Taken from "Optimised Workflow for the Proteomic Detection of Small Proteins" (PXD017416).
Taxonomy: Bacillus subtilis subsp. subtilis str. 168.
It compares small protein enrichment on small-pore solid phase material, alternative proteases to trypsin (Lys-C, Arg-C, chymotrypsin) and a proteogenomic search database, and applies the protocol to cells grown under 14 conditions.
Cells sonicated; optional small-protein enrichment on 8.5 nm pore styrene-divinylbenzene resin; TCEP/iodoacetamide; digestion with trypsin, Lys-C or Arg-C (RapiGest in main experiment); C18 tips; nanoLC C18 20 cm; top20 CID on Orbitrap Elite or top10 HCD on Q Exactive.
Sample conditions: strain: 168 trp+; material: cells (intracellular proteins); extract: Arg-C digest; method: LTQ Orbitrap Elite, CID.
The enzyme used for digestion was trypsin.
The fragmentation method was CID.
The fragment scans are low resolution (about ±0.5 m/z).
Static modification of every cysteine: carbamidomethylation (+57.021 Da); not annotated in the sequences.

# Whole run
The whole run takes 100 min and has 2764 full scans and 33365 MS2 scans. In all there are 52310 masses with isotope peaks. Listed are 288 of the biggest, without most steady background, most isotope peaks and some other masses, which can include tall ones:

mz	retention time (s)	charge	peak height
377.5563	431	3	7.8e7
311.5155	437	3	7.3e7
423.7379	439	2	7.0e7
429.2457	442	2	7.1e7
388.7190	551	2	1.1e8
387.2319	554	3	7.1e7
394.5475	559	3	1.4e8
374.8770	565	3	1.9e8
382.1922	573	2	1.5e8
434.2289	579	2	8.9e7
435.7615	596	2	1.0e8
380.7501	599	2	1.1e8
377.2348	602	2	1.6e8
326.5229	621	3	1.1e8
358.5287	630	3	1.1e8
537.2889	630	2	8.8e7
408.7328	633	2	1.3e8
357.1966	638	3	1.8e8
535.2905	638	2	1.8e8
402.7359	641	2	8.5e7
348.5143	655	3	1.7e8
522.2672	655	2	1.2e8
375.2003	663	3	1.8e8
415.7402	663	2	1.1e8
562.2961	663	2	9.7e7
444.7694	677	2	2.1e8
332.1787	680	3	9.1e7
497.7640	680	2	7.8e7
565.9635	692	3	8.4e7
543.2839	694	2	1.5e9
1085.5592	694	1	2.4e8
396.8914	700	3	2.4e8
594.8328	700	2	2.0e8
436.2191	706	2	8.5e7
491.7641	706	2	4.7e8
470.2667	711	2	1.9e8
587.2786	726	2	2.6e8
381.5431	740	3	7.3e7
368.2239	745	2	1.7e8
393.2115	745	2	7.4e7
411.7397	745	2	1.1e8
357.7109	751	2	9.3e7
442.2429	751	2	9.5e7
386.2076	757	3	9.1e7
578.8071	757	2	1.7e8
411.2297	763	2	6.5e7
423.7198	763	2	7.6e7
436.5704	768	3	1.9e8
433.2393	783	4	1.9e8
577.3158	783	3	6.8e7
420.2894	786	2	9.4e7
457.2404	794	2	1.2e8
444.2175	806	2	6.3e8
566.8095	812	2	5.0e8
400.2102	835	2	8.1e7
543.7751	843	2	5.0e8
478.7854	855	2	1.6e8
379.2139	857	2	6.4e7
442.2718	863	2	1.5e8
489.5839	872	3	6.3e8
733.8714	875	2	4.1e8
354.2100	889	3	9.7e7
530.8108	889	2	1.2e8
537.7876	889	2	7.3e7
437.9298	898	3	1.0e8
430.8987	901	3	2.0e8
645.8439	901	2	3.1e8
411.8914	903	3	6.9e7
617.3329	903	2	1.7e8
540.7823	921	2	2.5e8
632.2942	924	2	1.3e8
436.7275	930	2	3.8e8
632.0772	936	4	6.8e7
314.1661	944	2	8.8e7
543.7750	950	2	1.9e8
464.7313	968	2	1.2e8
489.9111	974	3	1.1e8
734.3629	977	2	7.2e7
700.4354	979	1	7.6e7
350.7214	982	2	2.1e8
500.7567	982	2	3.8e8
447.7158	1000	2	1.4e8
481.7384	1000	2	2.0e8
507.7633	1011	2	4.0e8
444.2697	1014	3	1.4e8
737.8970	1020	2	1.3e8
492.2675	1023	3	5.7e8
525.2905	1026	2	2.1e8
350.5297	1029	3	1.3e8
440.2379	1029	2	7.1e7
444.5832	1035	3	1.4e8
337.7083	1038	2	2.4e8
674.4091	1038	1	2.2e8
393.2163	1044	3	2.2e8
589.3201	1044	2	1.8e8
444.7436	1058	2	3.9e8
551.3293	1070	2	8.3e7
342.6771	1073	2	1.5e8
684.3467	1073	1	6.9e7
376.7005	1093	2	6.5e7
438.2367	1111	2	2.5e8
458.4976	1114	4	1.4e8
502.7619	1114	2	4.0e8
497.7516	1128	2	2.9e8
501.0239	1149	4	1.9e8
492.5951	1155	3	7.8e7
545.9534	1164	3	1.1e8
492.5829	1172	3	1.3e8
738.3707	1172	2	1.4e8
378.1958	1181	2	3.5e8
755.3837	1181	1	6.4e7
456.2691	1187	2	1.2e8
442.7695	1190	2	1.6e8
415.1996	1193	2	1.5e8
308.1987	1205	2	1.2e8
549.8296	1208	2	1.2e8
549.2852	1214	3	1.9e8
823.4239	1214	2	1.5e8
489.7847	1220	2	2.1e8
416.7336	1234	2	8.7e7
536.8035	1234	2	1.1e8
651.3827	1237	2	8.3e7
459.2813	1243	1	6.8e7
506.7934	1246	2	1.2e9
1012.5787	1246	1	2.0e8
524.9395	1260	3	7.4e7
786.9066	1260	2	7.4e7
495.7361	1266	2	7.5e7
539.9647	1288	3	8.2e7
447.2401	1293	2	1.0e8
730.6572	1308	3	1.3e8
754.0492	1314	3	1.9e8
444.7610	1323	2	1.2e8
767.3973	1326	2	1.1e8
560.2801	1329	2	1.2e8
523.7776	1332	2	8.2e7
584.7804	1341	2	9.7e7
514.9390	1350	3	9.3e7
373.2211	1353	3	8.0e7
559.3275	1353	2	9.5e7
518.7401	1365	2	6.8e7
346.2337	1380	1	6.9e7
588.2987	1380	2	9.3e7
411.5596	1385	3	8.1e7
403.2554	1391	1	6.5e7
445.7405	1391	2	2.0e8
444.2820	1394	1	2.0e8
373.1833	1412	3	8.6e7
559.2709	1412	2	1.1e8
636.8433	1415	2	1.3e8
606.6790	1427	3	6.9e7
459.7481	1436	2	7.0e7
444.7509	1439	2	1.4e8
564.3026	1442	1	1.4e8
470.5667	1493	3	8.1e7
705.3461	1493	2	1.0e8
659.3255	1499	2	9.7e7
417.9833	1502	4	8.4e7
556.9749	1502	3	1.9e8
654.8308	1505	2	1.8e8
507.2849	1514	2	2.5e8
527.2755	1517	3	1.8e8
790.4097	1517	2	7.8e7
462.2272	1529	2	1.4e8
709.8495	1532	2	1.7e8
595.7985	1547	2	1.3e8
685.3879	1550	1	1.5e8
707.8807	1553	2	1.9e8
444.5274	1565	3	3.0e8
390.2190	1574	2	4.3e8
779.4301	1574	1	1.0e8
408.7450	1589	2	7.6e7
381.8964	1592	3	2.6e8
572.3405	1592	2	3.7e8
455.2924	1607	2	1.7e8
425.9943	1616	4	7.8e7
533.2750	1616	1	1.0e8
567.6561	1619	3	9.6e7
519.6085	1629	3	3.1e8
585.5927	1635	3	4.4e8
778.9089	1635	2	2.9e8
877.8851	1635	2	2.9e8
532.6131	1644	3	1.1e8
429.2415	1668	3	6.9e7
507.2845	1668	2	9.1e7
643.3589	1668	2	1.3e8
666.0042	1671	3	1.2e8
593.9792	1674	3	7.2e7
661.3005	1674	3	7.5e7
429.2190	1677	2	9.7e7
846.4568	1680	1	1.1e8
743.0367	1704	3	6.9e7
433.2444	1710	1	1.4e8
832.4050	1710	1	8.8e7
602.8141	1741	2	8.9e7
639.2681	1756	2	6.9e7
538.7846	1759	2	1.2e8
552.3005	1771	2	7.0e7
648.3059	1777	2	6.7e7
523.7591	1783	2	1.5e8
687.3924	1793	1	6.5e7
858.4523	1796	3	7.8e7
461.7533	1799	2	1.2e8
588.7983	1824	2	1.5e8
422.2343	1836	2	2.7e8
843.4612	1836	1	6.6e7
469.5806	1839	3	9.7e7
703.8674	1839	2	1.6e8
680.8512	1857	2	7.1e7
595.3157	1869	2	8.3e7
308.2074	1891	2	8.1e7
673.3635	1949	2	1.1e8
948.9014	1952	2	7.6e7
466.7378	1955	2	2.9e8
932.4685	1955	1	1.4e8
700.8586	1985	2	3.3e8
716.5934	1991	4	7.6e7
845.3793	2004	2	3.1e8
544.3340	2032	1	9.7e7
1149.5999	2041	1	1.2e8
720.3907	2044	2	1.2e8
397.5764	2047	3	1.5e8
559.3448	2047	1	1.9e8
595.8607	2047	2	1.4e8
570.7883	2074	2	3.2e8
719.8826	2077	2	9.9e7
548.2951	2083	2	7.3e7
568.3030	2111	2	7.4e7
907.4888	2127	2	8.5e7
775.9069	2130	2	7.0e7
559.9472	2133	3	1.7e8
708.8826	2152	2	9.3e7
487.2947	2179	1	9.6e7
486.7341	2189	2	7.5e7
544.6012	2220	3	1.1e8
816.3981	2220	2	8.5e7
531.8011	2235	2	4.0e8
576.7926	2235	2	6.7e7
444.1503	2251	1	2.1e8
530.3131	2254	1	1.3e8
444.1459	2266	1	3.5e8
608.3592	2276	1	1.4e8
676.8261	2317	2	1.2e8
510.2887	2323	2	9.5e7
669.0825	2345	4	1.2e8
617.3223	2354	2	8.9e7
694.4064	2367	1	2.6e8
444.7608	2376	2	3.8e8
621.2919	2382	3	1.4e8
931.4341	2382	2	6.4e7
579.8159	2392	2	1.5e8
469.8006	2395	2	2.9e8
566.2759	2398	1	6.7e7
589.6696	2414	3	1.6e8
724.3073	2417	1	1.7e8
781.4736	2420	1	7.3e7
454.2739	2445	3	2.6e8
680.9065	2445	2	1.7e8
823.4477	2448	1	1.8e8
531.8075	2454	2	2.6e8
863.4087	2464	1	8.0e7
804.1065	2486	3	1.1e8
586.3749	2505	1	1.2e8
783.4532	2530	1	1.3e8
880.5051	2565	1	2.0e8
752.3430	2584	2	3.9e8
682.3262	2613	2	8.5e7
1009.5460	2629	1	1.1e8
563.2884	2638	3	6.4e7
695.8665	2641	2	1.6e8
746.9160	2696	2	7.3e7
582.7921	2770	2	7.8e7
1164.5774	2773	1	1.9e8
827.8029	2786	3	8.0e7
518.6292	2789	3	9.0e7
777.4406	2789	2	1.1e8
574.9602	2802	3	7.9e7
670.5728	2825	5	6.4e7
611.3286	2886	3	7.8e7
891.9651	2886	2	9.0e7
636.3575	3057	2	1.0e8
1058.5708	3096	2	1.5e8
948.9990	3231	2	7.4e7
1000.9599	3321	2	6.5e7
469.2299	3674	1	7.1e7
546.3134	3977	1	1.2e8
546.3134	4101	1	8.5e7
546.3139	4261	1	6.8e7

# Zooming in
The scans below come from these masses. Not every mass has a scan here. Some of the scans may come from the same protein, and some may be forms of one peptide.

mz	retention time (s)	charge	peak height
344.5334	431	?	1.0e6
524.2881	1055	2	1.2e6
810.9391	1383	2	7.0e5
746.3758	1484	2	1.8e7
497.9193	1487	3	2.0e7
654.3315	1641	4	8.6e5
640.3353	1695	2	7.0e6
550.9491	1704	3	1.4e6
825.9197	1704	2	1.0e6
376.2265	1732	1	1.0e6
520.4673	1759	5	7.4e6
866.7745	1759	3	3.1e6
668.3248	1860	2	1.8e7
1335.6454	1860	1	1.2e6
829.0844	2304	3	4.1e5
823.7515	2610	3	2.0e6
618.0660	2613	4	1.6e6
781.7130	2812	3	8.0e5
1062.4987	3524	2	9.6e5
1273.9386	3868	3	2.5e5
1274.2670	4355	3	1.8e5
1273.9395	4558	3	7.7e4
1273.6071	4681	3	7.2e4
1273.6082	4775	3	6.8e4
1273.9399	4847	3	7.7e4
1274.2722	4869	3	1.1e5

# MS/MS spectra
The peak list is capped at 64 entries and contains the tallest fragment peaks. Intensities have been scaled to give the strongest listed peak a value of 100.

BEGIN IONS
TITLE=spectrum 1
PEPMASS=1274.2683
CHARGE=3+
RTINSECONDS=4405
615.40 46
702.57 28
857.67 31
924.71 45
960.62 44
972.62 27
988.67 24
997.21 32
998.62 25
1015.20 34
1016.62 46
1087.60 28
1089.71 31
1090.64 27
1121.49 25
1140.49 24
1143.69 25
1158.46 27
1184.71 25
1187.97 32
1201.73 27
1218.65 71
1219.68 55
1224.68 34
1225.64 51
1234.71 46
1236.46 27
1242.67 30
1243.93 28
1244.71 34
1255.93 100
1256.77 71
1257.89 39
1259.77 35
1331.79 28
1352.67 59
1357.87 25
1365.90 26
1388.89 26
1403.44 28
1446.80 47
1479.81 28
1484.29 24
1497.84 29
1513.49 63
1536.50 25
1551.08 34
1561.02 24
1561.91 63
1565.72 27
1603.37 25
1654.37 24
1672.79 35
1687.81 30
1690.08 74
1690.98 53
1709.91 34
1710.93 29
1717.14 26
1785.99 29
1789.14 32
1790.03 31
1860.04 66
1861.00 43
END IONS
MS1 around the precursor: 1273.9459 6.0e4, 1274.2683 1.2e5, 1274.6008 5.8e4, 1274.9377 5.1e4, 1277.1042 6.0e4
Fragment assignments:
m/z 615.40: y5
m/z 702.57: y6
m/z 960.62: y8
m/z 1089.71: y9
m/z 1218.65: y10
m/z 1331.79: y11
m/z 1446.80: y12
m/z 1561.91: y13
m/z 1690.08: y14
m/z 1789.14: y15
m/z 1860.04: y16
m/z 1224.68: y22^2
m/z 1709.91: y31^2
m/z 1140.49: y31^3
m/z 1087.60: b10
m/z 1259.77: b12
m/z 924.71: b18^2
m/z 1187.97: b23^2
m/z 1603.37: b30^2
m/z 1201.73: y10-17
m/z 1143.69: y20-18^2
m/z 998.62: b9-18
m/z 1184.71: b11-18
m/z 1242.67: b12-17
m/z 1236.46: b24-18^2
m/z 988.67: a9
m/z 1016.62: b9 or b20^2
m/z 1090.64: y9+i
m/z 1219.68: y10+i
m/z 1690.98: y14+i
m/z 1790.03: y15+i
m/z 1861.00: y16+i
Candidates:
1) EQGSPKYLLAN(+0.98)GLGSDTDIAVQDDIEEEESLDIVR selected as M+1 (85%)
2) another sequence or form (15%)

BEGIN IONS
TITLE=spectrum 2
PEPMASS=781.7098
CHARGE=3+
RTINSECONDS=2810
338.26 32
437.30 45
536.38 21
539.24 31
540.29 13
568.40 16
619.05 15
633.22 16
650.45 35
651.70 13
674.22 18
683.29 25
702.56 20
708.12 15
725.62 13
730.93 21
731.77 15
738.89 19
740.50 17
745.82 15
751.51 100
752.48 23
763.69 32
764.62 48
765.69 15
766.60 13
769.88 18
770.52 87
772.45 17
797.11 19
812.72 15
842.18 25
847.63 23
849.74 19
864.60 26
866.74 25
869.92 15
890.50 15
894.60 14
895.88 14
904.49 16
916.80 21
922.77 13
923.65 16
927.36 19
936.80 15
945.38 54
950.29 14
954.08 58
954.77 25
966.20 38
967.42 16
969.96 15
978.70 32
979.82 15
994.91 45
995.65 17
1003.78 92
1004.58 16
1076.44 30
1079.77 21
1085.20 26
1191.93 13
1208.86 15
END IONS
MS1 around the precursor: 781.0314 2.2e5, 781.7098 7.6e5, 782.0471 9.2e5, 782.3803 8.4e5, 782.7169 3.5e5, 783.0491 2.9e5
Fragment assignments:
m/z 338.26: y2
m/z 437.30: y3
m/z 536.38: y4
m/z 650.45: y5
m/z 751.51: y6
m/z 864.60: y7
m/z 978.70: y8
m/z 1079.77: y9
m/z 568.40: b10^2
m/z 740.50: b13^2
m/z 797.11: b14^2
m/z 847.63: b15^2
m/z 904.49: b16^2
m/z 954.08: b17^2
m/z 1003.78: b18^2
m/z 1085.20: b19^2
m/z 752.48: y6+i
m/z 979.82: y8+i
Candidates:
1) GHNFFVFTNAETNLTNVVYR (99%)

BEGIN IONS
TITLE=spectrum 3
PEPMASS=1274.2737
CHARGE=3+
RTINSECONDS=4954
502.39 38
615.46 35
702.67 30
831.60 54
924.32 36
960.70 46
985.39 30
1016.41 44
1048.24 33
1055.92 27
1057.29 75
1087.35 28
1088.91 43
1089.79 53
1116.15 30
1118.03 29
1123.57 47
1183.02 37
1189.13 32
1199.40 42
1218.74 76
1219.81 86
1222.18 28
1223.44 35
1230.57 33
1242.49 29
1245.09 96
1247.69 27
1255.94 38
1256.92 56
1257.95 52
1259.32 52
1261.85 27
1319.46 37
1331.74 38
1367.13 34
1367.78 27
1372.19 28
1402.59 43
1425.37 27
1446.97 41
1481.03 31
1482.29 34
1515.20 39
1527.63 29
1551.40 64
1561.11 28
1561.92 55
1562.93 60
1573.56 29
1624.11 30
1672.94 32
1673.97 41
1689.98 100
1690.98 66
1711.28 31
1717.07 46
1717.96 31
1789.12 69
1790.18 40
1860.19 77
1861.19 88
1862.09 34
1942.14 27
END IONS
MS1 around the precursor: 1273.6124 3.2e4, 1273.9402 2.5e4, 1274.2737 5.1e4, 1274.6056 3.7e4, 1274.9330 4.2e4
Fragment assignments:
m/z 502.39: y4
m/z 615.46: y5
m/z 702.67: y6
m/z 831.60: y7
m/z 960.70: y8
m/z 1089.79: y9
m/z 1218.74: y10
m/z 1331.74: y11
m/z 1446.97: y12
m/z 1561.92: y13
m/z 1690.98: y14
m/z 1367.13: y25^2
m/z 924.32: b18^2
m/z 1016.41: b20^2
m/z 1245.09: b24^2
m/z 1942.14: b19-18
m/z 1562.93: y13+i
Candidates:
1) EQGSPKYLLANGLGSDTDIAVQ(+0.98)DDIEEEESLDIVR selected as M+1 (55%)
2) EQ(+0.98)GSPKYLLANGLGSDTDIAVQDDIEEEESLDIVR selected as M+1 (20%)
3) EQGSPKYLLAN(+0.98)GLGSDTDIAVQ(+0.98)DDIEEEESLDIVR (5%)
4) another sequence or form (20%)

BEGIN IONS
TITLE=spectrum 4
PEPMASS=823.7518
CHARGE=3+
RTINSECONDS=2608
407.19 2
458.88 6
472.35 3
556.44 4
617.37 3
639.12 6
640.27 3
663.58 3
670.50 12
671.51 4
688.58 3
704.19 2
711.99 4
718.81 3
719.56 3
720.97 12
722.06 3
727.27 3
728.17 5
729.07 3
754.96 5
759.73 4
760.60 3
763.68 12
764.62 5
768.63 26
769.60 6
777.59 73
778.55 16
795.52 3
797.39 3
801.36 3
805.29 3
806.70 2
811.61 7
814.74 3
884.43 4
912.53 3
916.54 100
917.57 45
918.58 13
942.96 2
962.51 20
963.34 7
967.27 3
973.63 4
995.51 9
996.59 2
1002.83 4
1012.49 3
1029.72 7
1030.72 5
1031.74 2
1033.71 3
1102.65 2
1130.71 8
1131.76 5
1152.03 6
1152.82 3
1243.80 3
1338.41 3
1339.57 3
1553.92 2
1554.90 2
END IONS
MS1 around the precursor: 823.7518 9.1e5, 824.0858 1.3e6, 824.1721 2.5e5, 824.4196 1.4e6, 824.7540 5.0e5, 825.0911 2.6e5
Fragment assignments:
m/z 472.35: y4
m/z 688.58: y6
m/z 916.54: y8
m/z 1029.72: y9
m/z 1130.71: y10
m/z 797.39: b6
m/z 884.43: b7
m/z 1012.49: b8
m/z 1553.92: b13
m/z 777.59: b13^2
m/z 407.19: b3-18
m/z 995.51: b8-17
m/z 768.63: b13-18^2
m/z 670.50: b11^2 or y6-18
m/z 917.57: y8+i
m/z 996.59: b8-17+i
m/z 1030.72: y9+i
m/z 1131.76: y10+i
m/z 1554.90: b13+i
Candidates:
1) FYNDKESKVEVTIPMTDLALR (90%)

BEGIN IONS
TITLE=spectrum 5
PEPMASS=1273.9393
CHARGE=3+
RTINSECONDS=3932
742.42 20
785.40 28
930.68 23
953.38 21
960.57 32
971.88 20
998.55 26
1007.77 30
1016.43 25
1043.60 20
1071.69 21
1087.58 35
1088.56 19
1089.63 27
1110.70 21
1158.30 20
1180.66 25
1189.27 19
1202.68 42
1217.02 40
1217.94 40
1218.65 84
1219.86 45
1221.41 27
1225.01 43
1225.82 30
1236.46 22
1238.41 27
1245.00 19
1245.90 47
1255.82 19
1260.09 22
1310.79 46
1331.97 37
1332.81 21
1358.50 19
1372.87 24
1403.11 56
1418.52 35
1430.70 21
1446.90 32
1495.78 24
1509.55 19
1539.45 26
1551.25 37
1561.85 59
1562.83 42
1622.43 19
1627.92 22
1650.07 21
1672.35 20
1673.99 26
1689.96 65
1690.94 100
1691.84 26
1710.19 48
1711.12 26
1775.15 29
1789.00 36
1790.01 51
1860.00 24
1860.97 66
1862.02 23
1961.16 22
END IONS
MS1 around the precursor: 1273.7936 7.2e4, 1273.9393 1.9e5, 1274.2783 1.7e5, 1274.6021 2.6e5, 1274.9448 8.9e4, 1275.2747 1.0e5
Fragment assignments:
m/z 960.57: y8
m/z 1089.63: y9
m/z 1218.65: y10
m/z 1331.97: y11
m/z 1446.90: y12
m/z 1561.85: y13
m/z 1689.96: y14
m/z 1789.00: y15
m/z 1860.00: y16
m/z 930.68: y16^2
m/z 1225.01: y22^2
m/z 1403.11: y26^2
m/z 1710.19: y31^2
m/z 1087.58: b10
m/z 1202.68: b11
m/z 1372.87: b13
m/z 1961.16: b19
m/z 1430.70: b27^2
m/z 1071.69: y9-18
m/z 998.55: b9-18
m/z 1007.77: b20-18^2
m/z 1236.46: b24-18^2
m/z 1016.43: b20^2 or b9
m/z 1088.56: b10+i
m/z 1332.81: y11+i
m/z 1562.83: y13+i
Candidates:
1) EQGSPKYLLAN(+0.98)GLGSDTDIAVQDDIEEEESLDIVR (50%)
2) EQGSPKYLLANGLGSDTDIAVQ(+0.98)DDIEEEESLDIVR (15%)
3) another sequence or form (35%)
Positional isomers that this scan does not fully resolve.

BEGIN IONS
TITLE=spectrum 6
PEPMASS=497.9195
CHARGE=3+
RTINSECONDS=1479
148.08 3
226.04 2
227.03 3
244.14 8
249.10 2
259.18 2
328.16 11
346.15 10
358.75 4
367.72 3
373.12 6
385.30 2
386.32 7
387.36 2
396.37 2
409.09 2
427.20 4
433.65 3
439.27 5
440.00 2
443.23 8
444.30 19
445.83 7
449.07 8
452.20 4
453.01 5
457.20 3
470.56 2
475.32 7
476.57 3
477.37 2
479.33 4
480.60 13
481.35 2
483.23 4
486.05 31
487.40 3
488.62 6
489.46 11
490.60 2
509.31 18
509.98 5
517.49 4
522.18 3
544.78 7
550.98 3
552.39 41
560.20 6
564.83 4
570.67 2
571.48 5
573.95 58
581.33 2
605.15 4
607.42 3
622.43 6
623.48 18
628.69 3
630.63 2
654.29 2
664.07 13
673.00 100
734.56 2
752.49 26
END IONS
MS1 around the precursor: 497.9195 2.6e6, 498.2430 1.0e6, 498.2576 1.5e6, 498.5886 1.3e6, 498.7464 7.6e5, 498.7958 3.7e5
Fragment assignments:
m/z 148.08: y1
m/z 346.15: y3
m/z 475.32: y4
m/z 386.32: b3
m/z 443.23: b4
m/z 571.48: b5
m/z 734.56: b6
m/z 509.31: b9^2
m/z 573.95: b10^2
m/z 673.00: b12^2
m/z 449.07: b12^3
m/z 328.16: y3-18
m/z 664.07: b12-18^2
m/z 387.36: b3+i
Candidates:
1) RNDGKYGLIEPTE (99%)

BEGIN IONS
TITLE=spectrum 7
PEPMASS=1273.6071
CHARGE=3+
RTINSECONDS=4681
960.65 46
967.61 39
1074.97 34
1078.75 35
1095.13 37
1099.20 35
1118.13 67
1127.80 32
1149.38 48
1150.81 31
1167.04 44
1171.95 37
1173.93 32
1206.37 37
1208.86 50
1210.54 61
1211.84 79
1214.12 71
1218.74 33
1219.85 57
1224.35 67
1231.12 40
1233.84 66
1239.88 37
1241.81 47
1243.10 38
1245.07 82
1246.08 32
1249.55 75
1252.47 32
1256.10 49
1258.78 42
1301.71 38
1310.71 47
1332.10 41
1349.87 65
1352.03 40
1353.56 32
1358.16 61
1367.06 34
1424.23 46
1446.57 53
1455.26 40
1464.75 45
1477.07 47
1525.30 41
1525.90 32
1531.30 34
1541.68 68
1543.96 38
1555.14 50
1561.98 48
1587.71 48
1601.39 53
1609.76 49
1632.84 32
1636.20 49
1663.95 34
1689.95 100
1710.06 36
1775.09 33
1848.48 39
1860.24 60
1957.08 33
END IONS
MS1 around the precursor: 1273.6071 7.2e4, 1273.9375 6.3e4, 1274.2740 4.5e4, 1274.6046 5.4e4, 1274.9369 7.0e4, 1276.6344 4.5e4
Fragment assignments:
m/z 960.65: y8
m/z 1218.74: y10
m/z 1561.98: y13
m/z 1689.95: y14
m/z 1860.24: y16
m/z 1095.13: y19^2
m/z 1367.06: y25^2
m/z 1258.78: b12
m/z 1245.07: b24^2
Candidates:
1) EQGSPKYLLANGLGSDTDIAVQDDIEEEESLDIVR (90%)

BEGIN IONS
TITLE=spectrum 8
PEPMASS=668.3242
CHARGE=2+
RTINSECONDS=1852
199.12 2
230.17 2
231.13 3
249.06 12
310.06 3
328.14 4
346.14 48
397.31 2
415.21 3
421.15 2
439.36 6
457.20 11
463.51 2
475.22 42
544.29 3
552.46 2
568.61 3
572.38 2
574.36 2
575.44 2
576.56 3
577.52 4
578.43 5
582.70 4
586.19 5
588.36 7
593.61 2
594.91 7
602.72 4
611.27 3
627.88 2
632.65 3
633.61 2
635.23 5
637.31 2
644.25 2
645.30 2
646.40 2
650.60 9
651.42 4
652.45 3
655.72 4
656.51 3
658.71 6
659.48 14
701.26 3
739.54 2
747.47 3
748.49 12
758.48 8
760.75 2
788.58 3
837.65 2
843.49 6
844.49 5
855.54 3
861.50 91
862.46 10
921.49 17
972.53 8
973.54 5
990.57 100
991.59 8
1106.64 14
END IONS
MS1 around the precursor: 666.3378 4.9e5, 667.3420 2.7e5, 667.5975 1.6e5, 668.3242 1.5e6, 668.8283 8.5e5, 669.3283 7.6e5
Relative to scan 6, the neutral mass is about 156.10 Da lighter. Recurring here: that scan's y3 and y4. Shifted by that mass: that scan's b3 to 230.17 (b2 here), b5 to 415.21 (b4 here), b6 to 578.43 (b5 here).
Fragment assignments:
m/z 249.06: y2
m/z 346.14: y3
m/z 475.22: y4
m/z 588.36: y5
m/z 758.48: y7
m/z 921.49: y8
m/z 1106.64: y10
m/z 230.17: b2
m/z 415.21: b4
m/z 578.43: b5
m/z 635.23: b6
m/z 748.49: b7
m/z 861.50: b8
m/z 990.57: b9
m/z 231.13: y2-18
m/z 328.14: y3-18
m/z 457.20: y4-18
m/z 397.31: b4-18
m/z 843.49: b8-18
m/z 972.53: b9-18
m/z 659.48: parent-18^2
m/z 862.46: b8+i
m/z 991.59: b9+i
Candidates:
1) NDGKYGLIEPTE (99%)

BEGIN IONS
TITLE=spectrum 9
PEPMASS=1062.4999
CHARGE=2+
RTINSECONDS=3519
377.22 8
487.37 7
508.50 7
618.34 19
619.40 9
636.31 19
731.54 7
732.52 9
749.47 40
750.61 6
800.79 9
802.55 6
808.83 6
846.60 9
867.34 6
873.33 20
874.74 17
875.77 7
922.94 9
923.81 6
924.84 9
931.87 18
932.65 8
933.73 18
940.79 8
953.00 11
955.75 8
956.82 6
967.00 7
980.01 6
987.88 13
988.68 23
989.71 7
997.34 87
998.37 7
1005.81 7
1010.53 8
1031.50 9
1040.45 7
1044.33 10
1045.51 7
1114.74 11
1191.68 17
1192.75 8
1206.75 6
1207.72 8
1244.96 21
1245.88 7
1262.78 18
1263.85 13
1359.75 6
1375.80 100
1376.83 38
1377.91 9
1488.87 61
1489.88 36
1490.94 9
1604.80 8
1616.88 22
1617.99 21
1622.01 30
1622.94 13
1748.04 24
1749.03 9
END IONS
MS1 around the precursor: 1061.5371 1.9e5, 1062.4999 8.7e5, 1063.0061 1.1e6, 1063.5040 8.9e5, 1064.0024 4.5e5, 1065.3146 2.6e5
Fragment assignments:
m/z 377.22: y3
m/z 508.50: y4
m/z 636.31: y5
m/z 749.47: y6
m/z 1622.01: y14
m/z 846.60: b7
m/z 1262.78: b11
m/z 1375.80: b12
m/z 1488.87: b13
m/z 1616.88: b14
m/z 1748.04: b15
m/z 874.74: b15^2
m/z 997.34: b17^2
m/z 618.34: y5-18
m/z 732.52: y6-17
m/z 1604.80: y14-17
m/z 931.87: b16^2 or y16^2
m/z 933.73: y8 or b8
m/z 1191.68: y10 or b10
m/z 750.61: y6+i
m/z 1263.85: b11+i
m/z 1376.83: b12+i
m/z 1489.88: b13+i
m/z 1617.99: b14+i
m/z 1622.94: y14+i
m/z 1749.03: b15+i
Candidates:
1) FNLKPMDSEEAILQMNML (99%)

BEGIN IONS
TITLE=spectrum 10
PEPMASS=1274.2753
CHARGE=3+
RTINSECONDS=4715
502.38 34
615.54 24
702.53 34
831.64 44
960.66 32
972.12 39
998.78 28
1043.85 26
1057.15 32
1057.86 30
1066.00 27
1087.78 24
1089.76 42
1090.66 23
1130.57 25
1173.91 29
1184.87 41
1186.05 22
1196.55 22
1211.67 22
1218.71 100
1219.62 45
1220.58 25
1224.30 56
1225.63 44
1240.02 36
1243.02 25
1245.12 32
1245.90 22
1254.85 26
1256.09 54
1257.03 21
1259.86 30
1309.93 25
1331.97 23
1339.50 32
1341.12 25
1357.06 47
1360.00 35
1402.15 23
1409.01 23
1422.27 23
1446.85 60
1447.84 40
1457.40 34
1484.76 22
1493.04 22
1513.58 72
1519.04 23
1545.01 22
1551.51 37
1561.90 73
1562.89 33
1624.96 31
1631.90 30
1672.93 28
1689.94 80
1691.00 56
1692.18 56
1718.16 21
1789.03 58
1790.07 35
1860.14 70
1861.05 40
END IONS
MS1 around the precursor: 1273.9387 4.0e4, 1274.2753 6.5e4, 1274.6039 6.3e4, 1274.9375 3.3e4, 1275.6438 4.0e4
Fragment assignments:
m/z 502.38: y4
m/z 615.54: y5
m/z 702.53: y6
m/z 831.64: y7
m/z 960.66: y8
m/z 1089.76: y9
m/z 1218.71: y10
m/z 1331.97: y11
m/z 1446.85: y12
m/z 1561.90: y13
m/z 1689.94: y14
m/z 1789.03: y15
m/z 1860.14: y16
m/z 1196.55: y21^2
m/z 1309.93: y24^2
m/z 1402.15: y26^2
m/z 1259.86: b12
m/z 1631.90: b16
m/z 1066.00: b21^2
m/z 1245.12: b24^2
m/z 1672.93: y14-17
m/z 972.12: b19-18^2
m/z 1057.15: b21-18^2
m/z 1090.66: y9+i
m/z 1219.62: y10+i
m/z 1447.84: y12+i
m/z 1562.89: y13+i
m/z 1691.00: y14+i
m/z 1790.07: y15+i
m/z 1861.05: y16+i
Candidates:
1) EQ(+0.98)GSPKYLLANGLGSDTDIAVQDDIEEEESLDIVR selected as M+1 (60%)
2) EQGSPKYLLAN(+0.98)GLGSDTDIAVQ(+0.98)DDIEEEESLDIVR (15%)
3) EQGSPKYLLANGLGSDTDIAVQ(+0.98)DDIEEEESLDIVR selected as M+1 (5%)
4) another sequence or form (20%)

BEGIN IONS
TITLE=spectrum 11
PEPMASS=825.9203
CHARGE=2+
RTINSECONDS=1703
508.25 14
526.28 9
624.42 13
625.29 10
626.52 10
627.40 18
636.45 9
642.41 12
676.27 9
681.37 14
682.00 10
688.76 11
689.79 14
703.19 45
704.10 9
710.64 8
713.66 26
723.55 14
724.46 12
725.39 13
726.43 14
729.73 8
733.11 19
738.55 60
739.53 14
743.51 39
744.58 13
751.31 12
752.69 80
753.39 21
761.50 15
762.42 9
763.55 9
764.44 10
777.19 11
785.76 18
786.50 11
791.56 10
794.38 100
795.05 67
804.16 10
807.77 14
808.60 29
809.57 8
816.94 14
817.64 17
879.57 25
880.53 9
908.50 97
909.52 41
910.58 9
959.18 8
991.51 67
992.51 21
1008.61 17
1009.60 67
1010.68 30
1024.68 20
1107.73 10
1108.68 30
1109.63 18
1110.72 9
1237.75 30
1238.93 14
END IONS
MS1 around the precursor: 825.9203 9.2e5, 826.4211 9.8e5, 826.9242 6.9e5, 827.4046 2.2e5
Fragment assignments:
m/z 627.40: y5
m/z 908.50: y8
m/z 1009.60: y9
m/z 1108.68: y10
m/z 1237.75: y11
m/z 733.11: y13^2
m/z 642.41: b6
m/z 743.51: b7
m/z 1024.68: b10
m/z 703.19: b13^2
m/z 752.69: b14^2
m/z 526.28: b5-17
m/z 624.42: b6-18
m/z 725.39: b7-18
m/z 726.43: b7-17
m/z 816.94: parent-18^2
m/z 744.58: b7+i
m/z 909.52: y8+i
m/z 1010.68: y9+i
m/z 1109.63: y10+i
m/z 1238.93: y11+i
Candidates:
1) GENIEVTPALKDHVE (99%)

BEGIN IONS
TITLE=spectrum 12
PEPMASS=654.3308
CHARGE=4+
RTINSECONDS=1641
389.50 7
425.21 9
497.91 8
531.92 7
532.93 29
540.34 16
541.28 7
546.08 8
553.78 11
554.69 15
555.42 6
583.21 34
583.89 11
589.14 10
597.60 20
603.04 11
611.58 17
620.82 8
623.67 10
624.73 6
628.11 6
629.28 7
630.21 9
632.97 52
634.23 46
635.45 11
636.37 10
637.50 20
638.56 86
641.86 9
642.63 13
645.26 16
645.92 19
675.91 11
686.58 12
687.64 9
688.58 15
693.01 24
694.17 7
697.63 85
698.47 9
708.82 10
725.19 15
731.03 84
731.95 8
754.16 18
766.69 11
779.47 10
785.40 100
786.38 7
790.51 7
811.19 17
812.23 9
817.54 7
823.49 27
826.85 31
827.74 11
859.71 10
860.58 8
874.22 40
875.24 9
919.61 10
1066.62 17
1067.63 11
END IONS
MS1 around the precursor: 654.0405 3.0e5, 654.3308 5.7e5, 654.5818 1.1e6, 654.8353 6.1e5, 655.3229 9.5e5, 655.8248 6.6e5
Fragment assignments:
m/z 540.34: y4
m/z 532.93: y9^2
m/z 632.97: y11^2
m/z 697.63: y12^2
m/z 754.16: y13^2
m/z 811.19: y14^2
m/z 731.03: y19^3
m/z 785.40: y20^3
m/z 425.21: b3
m/z 497.91: b8^2
m/z 611.58: b10^2
m/z 675.91: b11^2
m/z 634.23: b5-18
m/z 790.51: b6-18
m/z 541.28: y4+i
Candidates:
1) M(+15.99)NYNIRGENIEVTPALKDHVER (99%)

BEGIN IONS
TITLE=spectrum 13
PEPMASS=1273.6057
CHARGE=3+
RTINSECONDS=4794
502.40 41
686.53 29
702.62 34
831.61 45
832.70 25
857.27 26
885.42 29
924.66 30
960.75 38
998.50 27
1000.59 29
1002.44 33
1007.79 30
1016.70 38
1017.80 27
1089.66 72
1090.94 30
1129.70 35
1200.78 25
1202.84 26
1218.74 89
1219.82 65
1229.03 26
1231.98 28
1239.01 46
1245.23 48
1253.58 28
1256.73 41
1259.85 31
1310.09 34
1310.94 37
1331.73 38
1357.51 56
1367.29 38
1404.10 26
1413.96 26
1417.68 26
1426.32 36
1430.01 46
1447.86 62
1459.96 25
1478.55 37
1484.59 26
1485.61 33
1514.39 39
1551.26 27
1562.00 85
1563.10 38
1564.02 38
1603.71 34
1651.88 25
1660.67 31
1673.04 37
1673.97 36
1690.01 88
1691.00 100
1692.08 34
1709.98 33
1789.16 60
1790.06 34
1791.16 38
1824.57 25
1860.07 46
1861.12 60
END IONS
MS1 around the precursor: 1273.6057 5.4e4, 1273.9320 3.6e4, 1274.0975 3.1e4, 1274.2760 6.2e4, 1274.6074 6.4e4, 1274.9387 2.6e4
The same precursor as scan 7, but 2 min later. Shared peaks include scan 7's y8, y10, y13, y14 and y16.
Fragment assignments:
m/z 502.40: y4
m/z 702.62: y6
m/z 831.61: y7
m/z 960.75: y8
m/z 1089.66: y9
m/z 1218.74: y10
m/z 1331.73: y11
m/z 1562.00: y13
m/z 1690.01: y14
m/z 1789.16: y15
m/z 1860.07: y16
m/z 1310.09: y24^2
m/z 1016.70: b9
m/z 686.53: b13^2
m/z 1129.70: b22^2
m/z 1200.78: y10-18
m/z 1651.88: y30-18^2
m/z 832.70: y7+i
m/z 1017.80: b9+i
m/z 1219.82: y10+i
m/z 1563.10: y13+i
m/z 1691.00: y14+i
m/z 1790.06: y15+i
m/z 1861.12: y16+i
Candidates:
1) EQGSPKYLLANGLGSDTDIAVQDDIEEEESLDIVR (90%)

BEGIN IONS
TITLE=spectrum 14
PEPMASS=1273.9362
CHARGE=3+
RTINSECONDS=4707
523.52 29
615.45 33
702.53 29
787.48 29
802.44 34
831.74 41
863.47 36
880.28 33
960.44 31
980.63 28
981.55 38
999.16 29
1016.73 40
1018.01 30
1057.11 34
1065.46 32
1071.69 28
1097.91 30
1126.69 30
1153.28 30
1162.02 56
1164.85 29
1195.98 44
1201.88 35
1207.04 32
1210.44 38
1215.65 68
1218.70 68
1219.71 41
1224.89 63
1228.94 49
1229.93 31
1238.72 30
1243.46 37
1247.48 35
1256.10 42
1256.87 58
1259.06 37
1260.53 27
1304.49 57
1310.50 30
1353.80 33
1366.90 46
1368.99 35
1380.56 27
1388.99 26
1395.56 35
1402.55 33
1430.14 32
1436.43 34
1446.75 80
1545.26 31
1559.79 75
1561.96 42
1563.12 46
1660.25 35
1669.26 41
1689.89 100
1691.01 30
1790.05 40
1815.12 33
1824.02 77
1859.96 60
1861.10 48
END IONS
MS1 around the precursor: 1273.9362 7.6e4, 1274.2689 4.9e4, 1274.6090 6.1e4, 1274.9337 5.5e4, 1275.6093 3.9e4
Fragment assignments:
m/z 615.45: y5
m/z 702.53: y6
m/z 831.74: y7
m/z 1218.70: y10
m/z 1446.75: y12
m/z 1561.96: y13
m/z 1689.89: y14
m/z 1859.96: y16
m/z 1195.98: y21^2
m/z 1224.89: y22^2
m/z 1366.90: y25^2
m/z 1402.55: y26^2
m/z 980.63: b19^2
m/z 1065.46: b21^2
m/z 1430.14: b27^2
m/z 1071.69: y9-18
m/z 1353.80: b13-18
m/z 1219.71: y10+i
m/z 1563.12: y13+i
m/z 1691.01: y14+i
m/z 1861.10: y16+i
Candidates:
1) EQGSPKYLLANGLGSDTDIAVQDDIEEEESLDIVR selected as M+1 (60%)
2) EQGSPKYLLAN(+0.98)GLGSDTDIAVQDDIEEEESLDIVR (15%)
3) EQGSPKYLLANGLGSDTDIAVQ(+0.98)DDIEEEESLDIVR (10%)
4) another sequence or form (15%)

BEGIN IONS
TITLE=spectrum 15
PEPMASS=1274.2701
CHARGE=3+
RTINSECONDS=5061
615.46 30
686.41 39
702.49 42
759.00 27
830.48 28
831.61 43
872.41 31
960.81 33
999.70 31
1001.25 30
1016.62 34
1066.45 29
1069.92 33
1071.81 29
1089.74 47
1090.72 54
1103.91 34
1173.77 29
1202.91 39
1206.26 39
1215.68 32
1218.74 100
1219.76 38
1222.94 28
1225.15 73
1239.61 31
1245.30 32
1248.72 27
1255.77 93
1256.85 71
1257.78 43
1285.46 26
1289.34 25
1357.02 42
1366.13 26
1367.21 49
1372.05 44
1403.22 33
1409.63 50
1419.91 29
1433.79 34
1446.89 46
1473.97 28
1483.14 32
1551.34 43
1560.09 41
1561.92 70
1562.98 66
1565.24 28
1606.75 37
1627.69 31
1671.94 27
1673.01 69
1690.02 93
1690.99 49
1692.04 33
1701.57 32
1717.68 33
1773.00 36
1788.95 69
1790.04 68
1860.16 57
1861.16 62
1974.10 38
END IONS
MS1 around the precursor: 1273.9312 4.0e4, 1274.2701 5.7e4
Fragment assignments:
m/z 615.46: y5
m/z 702.49: y6
m/z 831.61: y7
m/z 960.81: y8
m/z 1089.74: y9
m/z 1218.74: y10
m/z 1446.89: y12
m/z 1561.92: y13
m/z 1690.02: y14
m/z 1788.95: y15
m/z 1860.16: y16
m/z 1367.21: y25^2
m/z 1202.91: b11
m/z 759.00: b15^2
m/z 1066.45: b21^2
m/z 1245.30: b24^2
m/z 1366.13: b26^2
m/z 1560.09: b29^2
m/z 1717.68: b32^2
m/z 1071.81: y9-18
m/z 1671.94: y14-18
m/z 999.70: b9-17
m/z 1016.62: b9 or b20^2
m/z 1219.76: y10+i
m/z 1562.98: y13+i
m/z 1690.99: y14+i
m/z 1790.04: y15+i
m/z 1861.16: y16+i
Candidates:
1) EQGSPKYLLAN(+0.98)GLGSDTDIAVQDDIEEEESLDIVR selected as M+1 (55%)
2) EQGSPKYLLAN(+0.98)GLGSDTDIAVQ(+0.98)DDIEEEESLDIVR (15%)
3) EQ(+0.98)GSPKYLLAN(+0.98)GLGSDTDIAVQDDIEEEESLDIVR (5%)
4) another sequence or form (25%)

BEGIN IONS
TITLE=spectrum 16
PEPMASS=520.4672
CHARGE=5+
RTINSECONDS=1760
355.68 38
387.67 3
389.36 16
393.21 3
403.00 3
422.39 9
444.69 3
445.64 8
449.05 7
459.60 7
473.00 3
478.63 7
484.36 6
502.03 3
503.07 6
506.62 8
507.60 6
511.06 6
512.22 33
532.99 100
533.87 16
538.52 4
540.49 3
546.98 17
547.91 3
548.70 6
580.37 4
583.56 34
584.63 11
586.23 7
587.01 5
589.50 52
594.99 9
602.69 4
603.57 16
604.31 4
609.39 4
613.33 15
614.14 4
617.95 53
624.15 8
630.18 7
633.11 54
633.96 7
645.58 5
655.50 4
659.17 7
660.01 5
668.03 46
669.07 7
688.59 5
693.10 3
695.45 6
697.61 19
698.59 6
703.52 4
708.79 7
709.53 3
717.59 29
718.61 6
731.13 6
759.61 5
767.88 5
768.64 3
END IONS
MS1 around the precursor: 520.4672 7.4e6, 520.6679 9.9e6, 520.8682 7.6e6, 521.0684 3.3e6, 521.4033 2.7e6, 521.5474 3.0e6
Compared with scan 12, the neutral mass is about 15.99 Da lighter. The peaks in common include scan 12's y9^2, y11^2 and y12^2. Shifted by that mass, divided by the ion's charge: that scan's b10^2 to 603.57, b11^2 to 668.03.
Fragment assignments:
m/z 532.99: y9^2
m/z 583.56: y10^2
m/z 633.11: y11^2
m/z 422.39: y11^3
m/z 697.61: y12^2
m/z 546.98: b9^2
m/z 603.57: b10^2
m/z 668.03: b11^2
m/z 717.59: b12^2
Candidates:
1) MNYNIRGENIEVTPALKDHVER (99%)

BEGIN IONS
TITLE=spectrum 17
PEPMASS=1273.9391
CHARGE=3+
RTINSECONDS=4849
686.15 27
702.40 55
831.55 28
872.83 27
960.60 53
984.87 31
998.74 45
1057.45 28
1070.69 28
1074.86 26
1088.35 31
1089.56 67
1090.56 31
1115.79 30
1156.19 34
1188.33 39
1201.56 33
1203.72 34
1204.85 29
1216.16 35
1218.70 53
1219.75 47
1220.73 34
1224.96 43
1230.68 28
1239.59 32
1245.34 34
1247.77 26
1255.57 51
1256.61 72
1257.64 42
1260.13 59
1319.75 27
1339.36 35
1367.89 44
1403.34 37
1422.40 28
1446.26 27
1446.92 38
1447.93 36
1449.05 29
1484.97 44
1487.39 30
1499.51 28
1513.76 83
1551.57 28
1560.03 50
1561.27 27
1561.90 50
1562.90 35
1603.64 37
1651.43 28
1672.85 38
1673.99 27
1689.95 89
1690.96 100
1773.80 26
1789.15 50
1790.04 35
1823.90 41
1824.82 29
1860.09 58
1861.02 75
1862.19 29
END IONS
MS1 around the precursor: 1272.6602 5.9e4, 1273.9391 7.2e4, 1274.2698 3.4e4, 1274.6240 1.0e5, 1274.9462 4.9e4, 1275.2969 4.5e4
Fragment assignments:
m/z 702.40: y6
m/z 831.55: y7
m/z 960.60: y8
m/z 1089.56: y9
m/z 1218.70: y10
m/z 1446.92: y12
m/z 1561.90: y13
m/z 1689.95: y14
m/z 1789.15: y15
m/z 1860.09: y16
m/z 1224.96: y22^2
m/z 1245.34: b24^2
m/z 1560.03: b29^2
m/z 1603.64: b30^2
m/z 1070.69: b10-17
m/z 1057.45: b21-18^2
m/z 1773.80: b33^2 or y33-17^2
m/z 1090.56: y9+i
m/z 1219.75: y10+i
m/z 1447.93: y12+i
m/z 1562.90: y13+i
m/z 1690.96: y14+i
m/z 1790.04: y15+i
m/z 1861.02: y16+i
Candidates:
1) EQGSPKYLLAN(+0.98)GLGSDTDIAVQDDIEEEESLDIVR (40%)
2) EQGSPKYLLANGLGSDTDIAVQ(+0.98)DDIEEEESLDIVR (25%)
3) EQ(+0.98)GSPKYLLANGLGSDTDIAVQDDIEEEESLDIVR (10%)
4) EQGSPKYLLANGLGSDTDIAVQDDIEEEESLDIVR selected as M+1 (10%)
5) another sequence or form (15%)

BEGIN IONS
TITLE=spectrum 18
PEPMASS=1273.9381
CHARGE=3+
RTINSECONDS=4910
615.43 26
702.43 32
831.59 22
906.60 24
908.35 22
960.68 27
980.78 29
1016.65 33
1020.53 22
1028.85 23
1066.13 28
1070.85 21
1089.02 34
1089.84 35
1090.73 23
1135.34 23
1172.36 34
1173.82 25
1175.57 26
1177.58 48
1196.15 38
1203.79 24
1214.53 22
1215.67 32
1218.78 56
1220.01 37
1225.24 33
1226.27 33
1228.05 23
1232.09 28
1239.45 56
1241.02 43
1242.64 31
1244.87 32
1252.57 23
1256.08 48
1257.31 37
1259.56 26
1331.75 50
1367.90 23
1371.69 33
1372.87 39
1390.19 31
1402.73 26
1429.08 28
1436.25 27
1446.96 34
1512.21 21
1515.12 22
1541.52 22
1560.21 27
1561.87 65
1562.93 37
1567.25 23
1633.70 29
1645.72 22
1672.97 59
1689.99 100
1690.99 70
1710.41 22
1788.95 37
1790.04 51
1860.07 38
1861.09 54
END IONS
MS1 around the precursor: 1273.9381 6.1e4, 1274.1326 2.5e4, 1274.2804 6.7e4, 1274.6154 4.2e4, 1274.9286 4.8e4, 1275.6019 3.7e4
Compared with scan 7, the neutral mass is about 0.99 Da heavier. The peaks in common include scan 7's y8, y10, y13, y14 and y16.
Fragment assignments:
m/z 615.43: y5
m/z 702.43: y6
m/z 831.59: y7
m/z 960.68: y8
m/z 1089.84: y9
m/z 1218.78: y10
m/z 1331.75: y11
m/z 1446.96: y12
m/z 1561.87: y13
m/z 1689.99: y14
m/z 1788.95: y15
m/z 1860.07: y16
m/z 1196.15: y21^2
m/z 1402.73: y26^2
m/z 1259.56: b12
m/z 1372.87: b13
m/z 1066.13: b21^2
m/z 1560.21: b29^2
m/z 1070.85: b10-17
m/z 1016.65: b9 or b20^2
m/z 1090.73: y9+i
m/z 1562.93: y13+i
m/z 1690.99: y14+i
m/z 1790.04: y15+i
Candidates:
1) EQGSPKYLLAN(+0.98)GLGSDTDIAVQDDIEEEESLDIVR (60%)
2) EQ(+0.98)GSPKYLLANGLGSDTDIAVQDDIEEEESLDIVR (10%)
3) another sequence or form (30%)
Positional isomers that this scan does not fully resolve.

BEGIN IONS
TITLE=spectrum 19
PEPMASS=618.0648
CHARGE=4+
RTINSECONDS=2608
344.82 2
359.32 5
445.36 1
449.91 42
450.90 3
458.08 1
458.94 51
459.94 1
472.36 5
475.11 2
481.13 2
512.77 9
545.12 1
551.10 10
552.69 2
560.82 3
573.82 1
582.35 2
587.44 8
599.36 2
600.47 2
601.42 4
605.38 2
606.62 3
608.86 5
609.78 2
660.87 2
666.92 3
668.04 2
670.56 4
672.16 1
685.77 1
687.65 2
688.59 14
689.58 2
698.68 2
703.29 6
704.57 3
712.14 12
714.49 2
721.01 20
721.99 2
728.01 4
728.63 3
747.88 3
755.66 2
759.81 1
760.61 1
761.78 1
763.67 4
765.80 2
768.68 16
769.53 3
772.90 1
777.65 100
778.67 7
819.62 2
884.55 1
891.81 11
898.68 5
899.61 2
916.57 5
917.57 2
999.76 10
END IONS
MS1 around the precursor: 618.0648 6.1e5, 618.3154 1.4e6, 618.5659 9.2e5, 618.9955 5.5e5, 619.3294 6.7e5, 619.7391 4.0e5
Same neutral mass as scan 4, at another charge and at about the same time. Shared peaks include that scan's b13^2, y4, y6 and y8.
Fragment assignments:
m/z 359.32: y3
m/z 472.36: y4
m/z 587.44: y5
m/z 688.59: y6
m/z 819.62: y7
m/z 916.57: y8
m/z 458.94: y8^2
m/z 777.65: b13^2
m/z 551.10: b14^3
m/z 891.81: b15^2
m/z 999.76: b17^2
m/z 712.14: b12-18^2
m/z 768.68: b13-18^2
m/z 689.58: y6+i
m/z 917.57: y8+i
Candidates:
1) FYNDKESKVEVTIPMTDLALR (99%)

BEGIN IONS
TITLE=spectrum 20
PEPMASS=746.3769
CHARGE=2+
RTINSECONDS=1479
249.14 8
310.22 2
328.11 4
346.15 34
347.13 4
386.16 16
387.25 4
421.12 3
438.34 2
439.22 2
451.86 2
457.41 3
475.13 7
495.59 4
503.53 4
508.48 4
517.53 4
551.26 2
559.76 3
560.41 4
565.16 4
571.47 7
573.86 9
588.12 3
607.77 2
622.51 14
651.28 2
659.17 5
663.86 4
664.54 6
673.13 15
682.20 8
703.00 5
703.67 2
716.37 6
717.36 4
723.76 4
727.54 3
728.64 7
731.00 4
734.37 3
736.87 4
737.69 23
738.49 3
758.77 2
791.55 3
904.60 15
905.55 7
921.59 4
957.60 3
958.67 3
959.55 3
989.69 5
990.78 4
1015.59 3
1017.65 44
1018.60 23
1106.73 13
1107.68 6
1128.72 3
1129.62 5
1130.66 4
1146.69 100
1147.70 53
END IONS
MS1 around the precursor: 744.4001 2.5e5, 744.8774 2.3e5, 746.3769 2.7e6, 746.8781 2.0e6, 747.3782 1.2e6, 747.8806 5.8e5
Same neutral mass as scan 6, in a different charge state and at about the same time. Recurring here: scan 6's b3, b5, b6, b10^2, b12^2 and y3.
Fragment assignments:
m/z 249.14: y2
m/z 346.15: y3
m/z 921.59: y8
m/z 1106.73: y10
m/z 386.16: b3
m/z 571.47: b5
m/z 734.37: b6
m/z 791.55: b7
m/z 904.60: b8
m/z 1017.65: b9
m/z 1146.69: b10
m/z 573.86: b10^2
m/z 622.51: b11^2
m/z 673.13: b12^2
m/z 716.37: b6-18
m/z 1128.72: b10-18
m/z 1129.62: b10-17
m/z 737.69: parent-18^2
m/z 387.25: b3+i
m/z 905.55: b8+i
m/z 1018.60: b9+i
m/z 1107.68: y10+i
m/z 1130.66: b10-17+i
m/z 1147.70: b10+i
Candidates:
1) RNDGKYGLIEPTE (99%)

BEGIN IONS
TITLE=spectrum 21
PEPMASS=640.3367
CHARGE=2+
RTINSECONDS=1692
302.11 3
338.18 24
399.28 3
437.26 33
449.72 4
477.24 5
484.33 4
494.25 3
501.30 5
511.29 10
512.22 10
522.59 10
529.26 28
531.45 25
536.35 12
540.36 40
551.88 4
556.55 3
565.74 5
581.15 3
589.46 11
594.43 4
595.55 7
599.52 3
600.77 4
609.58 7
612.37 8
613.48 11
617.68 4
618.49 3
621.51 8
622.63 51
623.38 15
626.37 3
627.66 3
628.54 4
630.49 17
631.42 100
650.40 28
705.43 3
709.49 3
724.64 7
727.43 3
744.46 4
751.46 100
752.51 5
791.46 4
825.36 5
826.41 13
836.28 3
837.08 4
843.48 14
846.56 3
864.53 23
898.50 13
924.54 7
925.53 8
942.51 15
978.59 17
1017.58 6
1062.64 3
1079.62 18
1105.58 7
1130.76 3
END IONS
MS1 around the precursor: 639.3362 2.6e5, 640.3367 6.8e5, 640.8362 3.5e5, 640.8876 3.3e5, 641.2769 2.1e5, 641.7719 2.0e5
Against scan 2, the neutral mass is about 1063.45 Da lighter. Recurring here: that scan's y2, y3, y4, y5, y6, y7, y8 and y9.
Fragment assignments:
m/z 338.18: y2
m/z 437.26: y3
m/z 536.35: y4
m/z 650.40: y5
m/z 751.46: y6
m/z 864.53: y7
m/z 978.59: y8
m/z 1079.62: y9
m/z 540.36: y9^2
m/z 302.11: b3
m/z 529.26: b5
m/z 744.46: b7
m/z 843.48: b8
m/z 942.51: b9
m/z 1105.58: b10
m/z 846.56: y7-18
m/z 1062.64: y9-17
m/z 531.45: y9-18^2
m/z 399.28: b4-17
m/z 511.29: b5-18
m/z 612.37: b6-18
m/z 727.43: b7-17
m/z 825.36: b8-18
m/z 826.41: b8-17
m/z 924.54: b9-18
m/z 925.53: b9-17
m/z 501.30: a5
m/z 631.42: parent-18^2
m/z 752.51: y6+i
Candidates:
1) AETNLTNVVYR (99%)

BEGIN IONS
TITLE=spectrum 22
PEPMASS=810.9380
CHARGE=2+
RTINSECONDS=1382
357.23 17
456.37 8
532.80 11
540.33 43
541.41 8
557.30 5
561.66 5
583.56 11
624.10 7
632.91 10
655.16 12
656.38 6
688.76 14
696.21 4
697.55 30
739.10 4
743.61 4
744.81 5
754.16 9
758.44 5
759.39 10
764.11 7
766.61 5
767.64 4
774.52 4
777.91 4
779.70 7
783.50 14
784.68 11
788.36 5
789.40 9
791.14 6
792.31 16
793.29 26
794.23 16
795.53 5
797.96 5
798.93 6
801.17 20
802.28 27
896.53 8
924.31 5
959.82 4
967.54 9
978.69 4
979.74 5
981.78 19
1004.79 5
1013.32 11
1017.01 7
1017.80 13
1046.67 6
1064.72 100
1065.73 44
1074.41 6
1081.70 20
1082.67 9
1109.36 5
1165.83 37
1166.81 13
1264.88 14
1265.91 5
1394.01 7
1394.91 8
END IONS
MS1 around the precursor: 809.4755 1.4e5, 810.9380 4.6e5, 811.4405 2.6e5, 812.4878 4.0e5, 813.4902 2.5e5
Relative to scan 16, this peptide measures about 977.44 Da lighter. The peaks in common include that scan's y10^2, y11^2 and y12^2.
Fragment assignments:
m/z 783.50: y6
m/z 896.53: y7
m/z 967.54: y8
m/z 1064.72: y9
m/z 1165.83: y10
m/z 583.56: y10^2
m/z 1264.88: y11
m/z 632.91: y11^2
m/z 697.55: y12^2
m/z 754.16: y13^2
m/z 357.23: b3
m/z 456.37: b4
m/z 557.30: b5
m/z 1081.70: b10
m/z 1046.67: y9-18
m/z 540.33: y4 or b5-17
m/z 802.28: parent-18^2
m/z 1065.73: y9+i
m/z 1082.67: b10+i
m/z 1166.81: y10+i
m/z 1265.91: y11+i
Candidates:
1) NIEVTPALKDHVER (99%)

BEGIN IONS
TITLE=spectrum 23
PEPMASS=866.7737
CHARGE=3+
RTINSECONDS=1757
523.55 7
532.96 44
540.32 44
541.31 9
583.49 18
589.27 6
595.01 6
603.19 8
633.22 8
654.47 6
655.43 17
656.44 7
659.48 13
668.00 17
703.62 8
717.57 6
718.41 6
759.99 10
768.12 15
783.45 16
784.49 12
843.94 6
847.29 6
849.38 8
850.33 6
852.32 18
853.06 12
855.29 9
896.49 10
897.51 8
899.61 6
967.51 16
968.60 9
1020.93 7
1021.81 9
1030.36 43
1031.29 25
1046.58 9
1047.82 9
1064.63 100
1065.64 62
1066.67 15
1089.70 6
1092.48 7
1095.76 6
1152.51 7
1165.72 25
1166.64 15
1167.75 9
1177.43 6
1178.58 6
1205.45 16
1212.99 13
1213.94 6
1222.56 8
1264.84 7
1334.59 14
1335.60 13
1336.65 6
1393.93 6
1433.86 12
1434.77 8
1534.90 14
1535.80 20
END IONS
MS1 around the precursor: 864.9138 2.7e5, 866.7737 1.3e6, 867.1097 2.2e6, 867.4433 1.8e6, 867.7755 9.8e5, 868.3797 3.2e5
The same neutral mass as scan 16, at another charge and at about the same time. Shared peaks include scan 16's b11^2, b12^2, y9^2, y10^2 and y11^2.
Fragment assignments:
m/z 540.32: y4
m/z 655.43: y5
m/z 783.45: y6
m/z 896.49: y7
m/z 967.51: y8
m/z 1064.63: y9
m/z 532.96: y9^2
m/z 1165.72: y10
m/z 583.49: y10^2
m/z 1264.84: y11
m/z 633.22: y11^2
m/z 1393.93: y12
m/z 1095.76: y19^2
m/z 1177.43: y20^2
m/z 849.38: b7
m/z 1092.48: b9
m/z 1205.45: b10
m/z 1334.59: b11
m/z 668.00: b11^2
m/z 1433.86: b12
m/z 717.57: b12^2
m/z 1534.90: b13
m/z 768.12: b13^2
m/z 852.32: b15^2
m/z 1030.36: b18^2
m/z 1212.99: b21^2
m/z 1046.58: y9-18
m/z 899.61: b16-18^2
m/z 1089.70: b19-18^2
m/z 603.19: y16^3 or b10^2
m/z 541.31: y4+i
m/z 656.44: y5+i
m/z 850.33: b7+i
m/z 968.60: y8+i
m/z 1065.64: y9+i
m/z 1166.64: y10+i
m/z 1335.60: b11+i
m/z 1434.77: b12+i
Candidates:
1) MNYNIRGENIEVTPALKDHVER (99%)

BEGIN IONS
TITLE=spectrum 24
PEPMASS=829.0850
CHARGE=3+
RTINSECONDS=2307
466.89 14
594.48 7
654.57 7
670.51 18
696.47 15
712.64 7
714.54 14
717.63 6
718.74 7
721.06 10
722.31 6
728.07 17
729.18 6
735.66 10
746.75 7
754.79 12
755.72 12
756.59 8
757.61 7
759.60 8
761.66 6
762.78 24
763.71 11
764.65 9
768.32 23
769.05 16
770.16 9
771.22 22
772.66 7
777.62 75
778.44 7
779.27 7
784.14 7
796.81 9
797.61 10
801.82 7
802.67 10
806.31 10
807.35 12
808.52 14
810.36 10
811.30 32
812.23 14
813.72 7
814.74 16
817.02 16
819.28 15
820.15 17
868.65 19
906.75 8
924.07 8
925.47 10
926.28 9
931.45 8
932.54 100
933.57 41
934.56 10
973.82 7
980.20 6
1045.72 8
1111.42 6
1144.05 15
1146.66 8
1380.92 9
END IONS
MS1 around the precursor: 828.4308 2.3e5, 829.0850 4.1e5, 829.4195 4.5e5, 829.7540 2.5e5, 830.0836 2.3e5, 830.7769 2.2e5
Against scan 4, this peptide measures about 16.00 Da heavier. Shared peaks include scan 4's b13^2. Shifted by that mass: scan 4's y8 to 932.54, y9 to 1045.72, y10 to 1146.66.
Fragment assignments:
m/z 932.54: y8
m/z 466.89: y8^2
m/z 1045.72: y9
m/z 1146.66: y10
m/z 801.82: y14^2
m/z 973.82: y17^2
m/z 1111.42: b9
m/z 670.51: b11^2
m/z 721.06: b12^2
m/z 777.62: b13^2
m/z 771.22: b20^3
m/z 817.02: b14-18^2
m/z 933.57: y8+i
Candidates:
1) FYNDKESKVEVTIPM(+15.99)TDLALR (90%)

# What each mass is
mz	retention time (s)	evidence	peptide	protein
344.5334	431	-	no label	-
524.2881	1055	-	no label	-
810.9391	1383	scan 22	NIEVTPALKDHVER	yvyD
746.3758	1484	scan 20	RNDGKYGLIEPTE	yvyD
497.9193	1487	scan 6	RNDGKYGLIEPTE	yvyD
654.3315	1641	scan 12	M(+15.99)NYNIRGENIEVTPALKDHVER	yvyD
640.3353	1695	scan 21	AETNLTNVVYR	yvyD
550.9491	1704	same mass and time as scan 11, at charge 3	GENIEVTPALKDHVE	yvyD
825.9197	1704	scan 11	GENIEVTPALKDHVE	yvyD
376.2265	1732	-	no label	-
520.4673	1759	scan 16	MNYNIRGENIEVTPALKDHVER	yvyD
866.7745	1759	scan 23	MNYNIRGENIEVTPALKDHVER	yvyD
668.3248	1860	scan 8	NDGKYGLIEPTE	yvyD
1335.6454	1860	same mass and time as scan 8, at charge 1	NDGKYGLIEPTE	yvyD
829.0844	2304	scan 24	FYNDKESKVEVTIPM(+15.99)TDLALR	yvyD
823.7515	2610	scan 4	FYNDKESKVEVTIPMTDLALR	yvyD
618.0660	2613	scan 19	FYNDKESKVEVTIPMTDLALR	yvyD
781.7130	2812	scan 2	GHNFFVFTNAETNLTNVVYR	yvyD
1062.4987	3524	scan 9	FNLKPMDSEEAILQMNML	yvyD
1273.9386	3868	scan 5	EQGSPKYLLAN(+0.98)GLGSDTDIAVQDDIEEEESLDIVR (uncertain)	yvyD, if the peptide is right
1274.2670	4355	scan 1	EQGSPKYLLAN(+0.98)GLGSDTDIAVQDDIEEEESLDIVR selected as M+1	yvyD
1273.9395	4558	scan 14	EQGSPKYLLANGLGSDTDIAVQDDIEEEESLDIVR selected as M+1 (modification uncertain)	yvyD
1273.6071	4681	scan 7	EQGSPKYLLANGLGSDTDIAVQDDIEEEESLDIVR	yvyD
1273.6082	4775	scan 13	EQGSPKYLLANGLGSDTDIAVQDDIEEEESLDIVR	yvyD
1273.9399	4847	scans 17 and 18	EQGSPKYLLAN(+0.98)GLGSDTDIAVQDDIEEEESLDIVR (uncertain)	yvyD, if the peptide is right
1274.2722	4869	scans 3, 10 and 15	EQ(+0.98)GSPKYLLANGLGSDTDIAVQDDIEEEESLDIVR selected as M+1 (modification uncertain)	yvyD

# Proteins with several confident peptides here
- Scans 1, 2, 4, 6, 7, 8, 9, 10, 11, 12, 13, 14, 16, 19, 20, 21, 22, 23 and 24: 10 peptides of Ribosome hibernation promotion factor (yvyD, P28368). These scans cover residues 1-22, 45-65, 101-135 and 139-189 of its 189 residues. Scans 3, 5, 15, 17 and 18 may belong here too.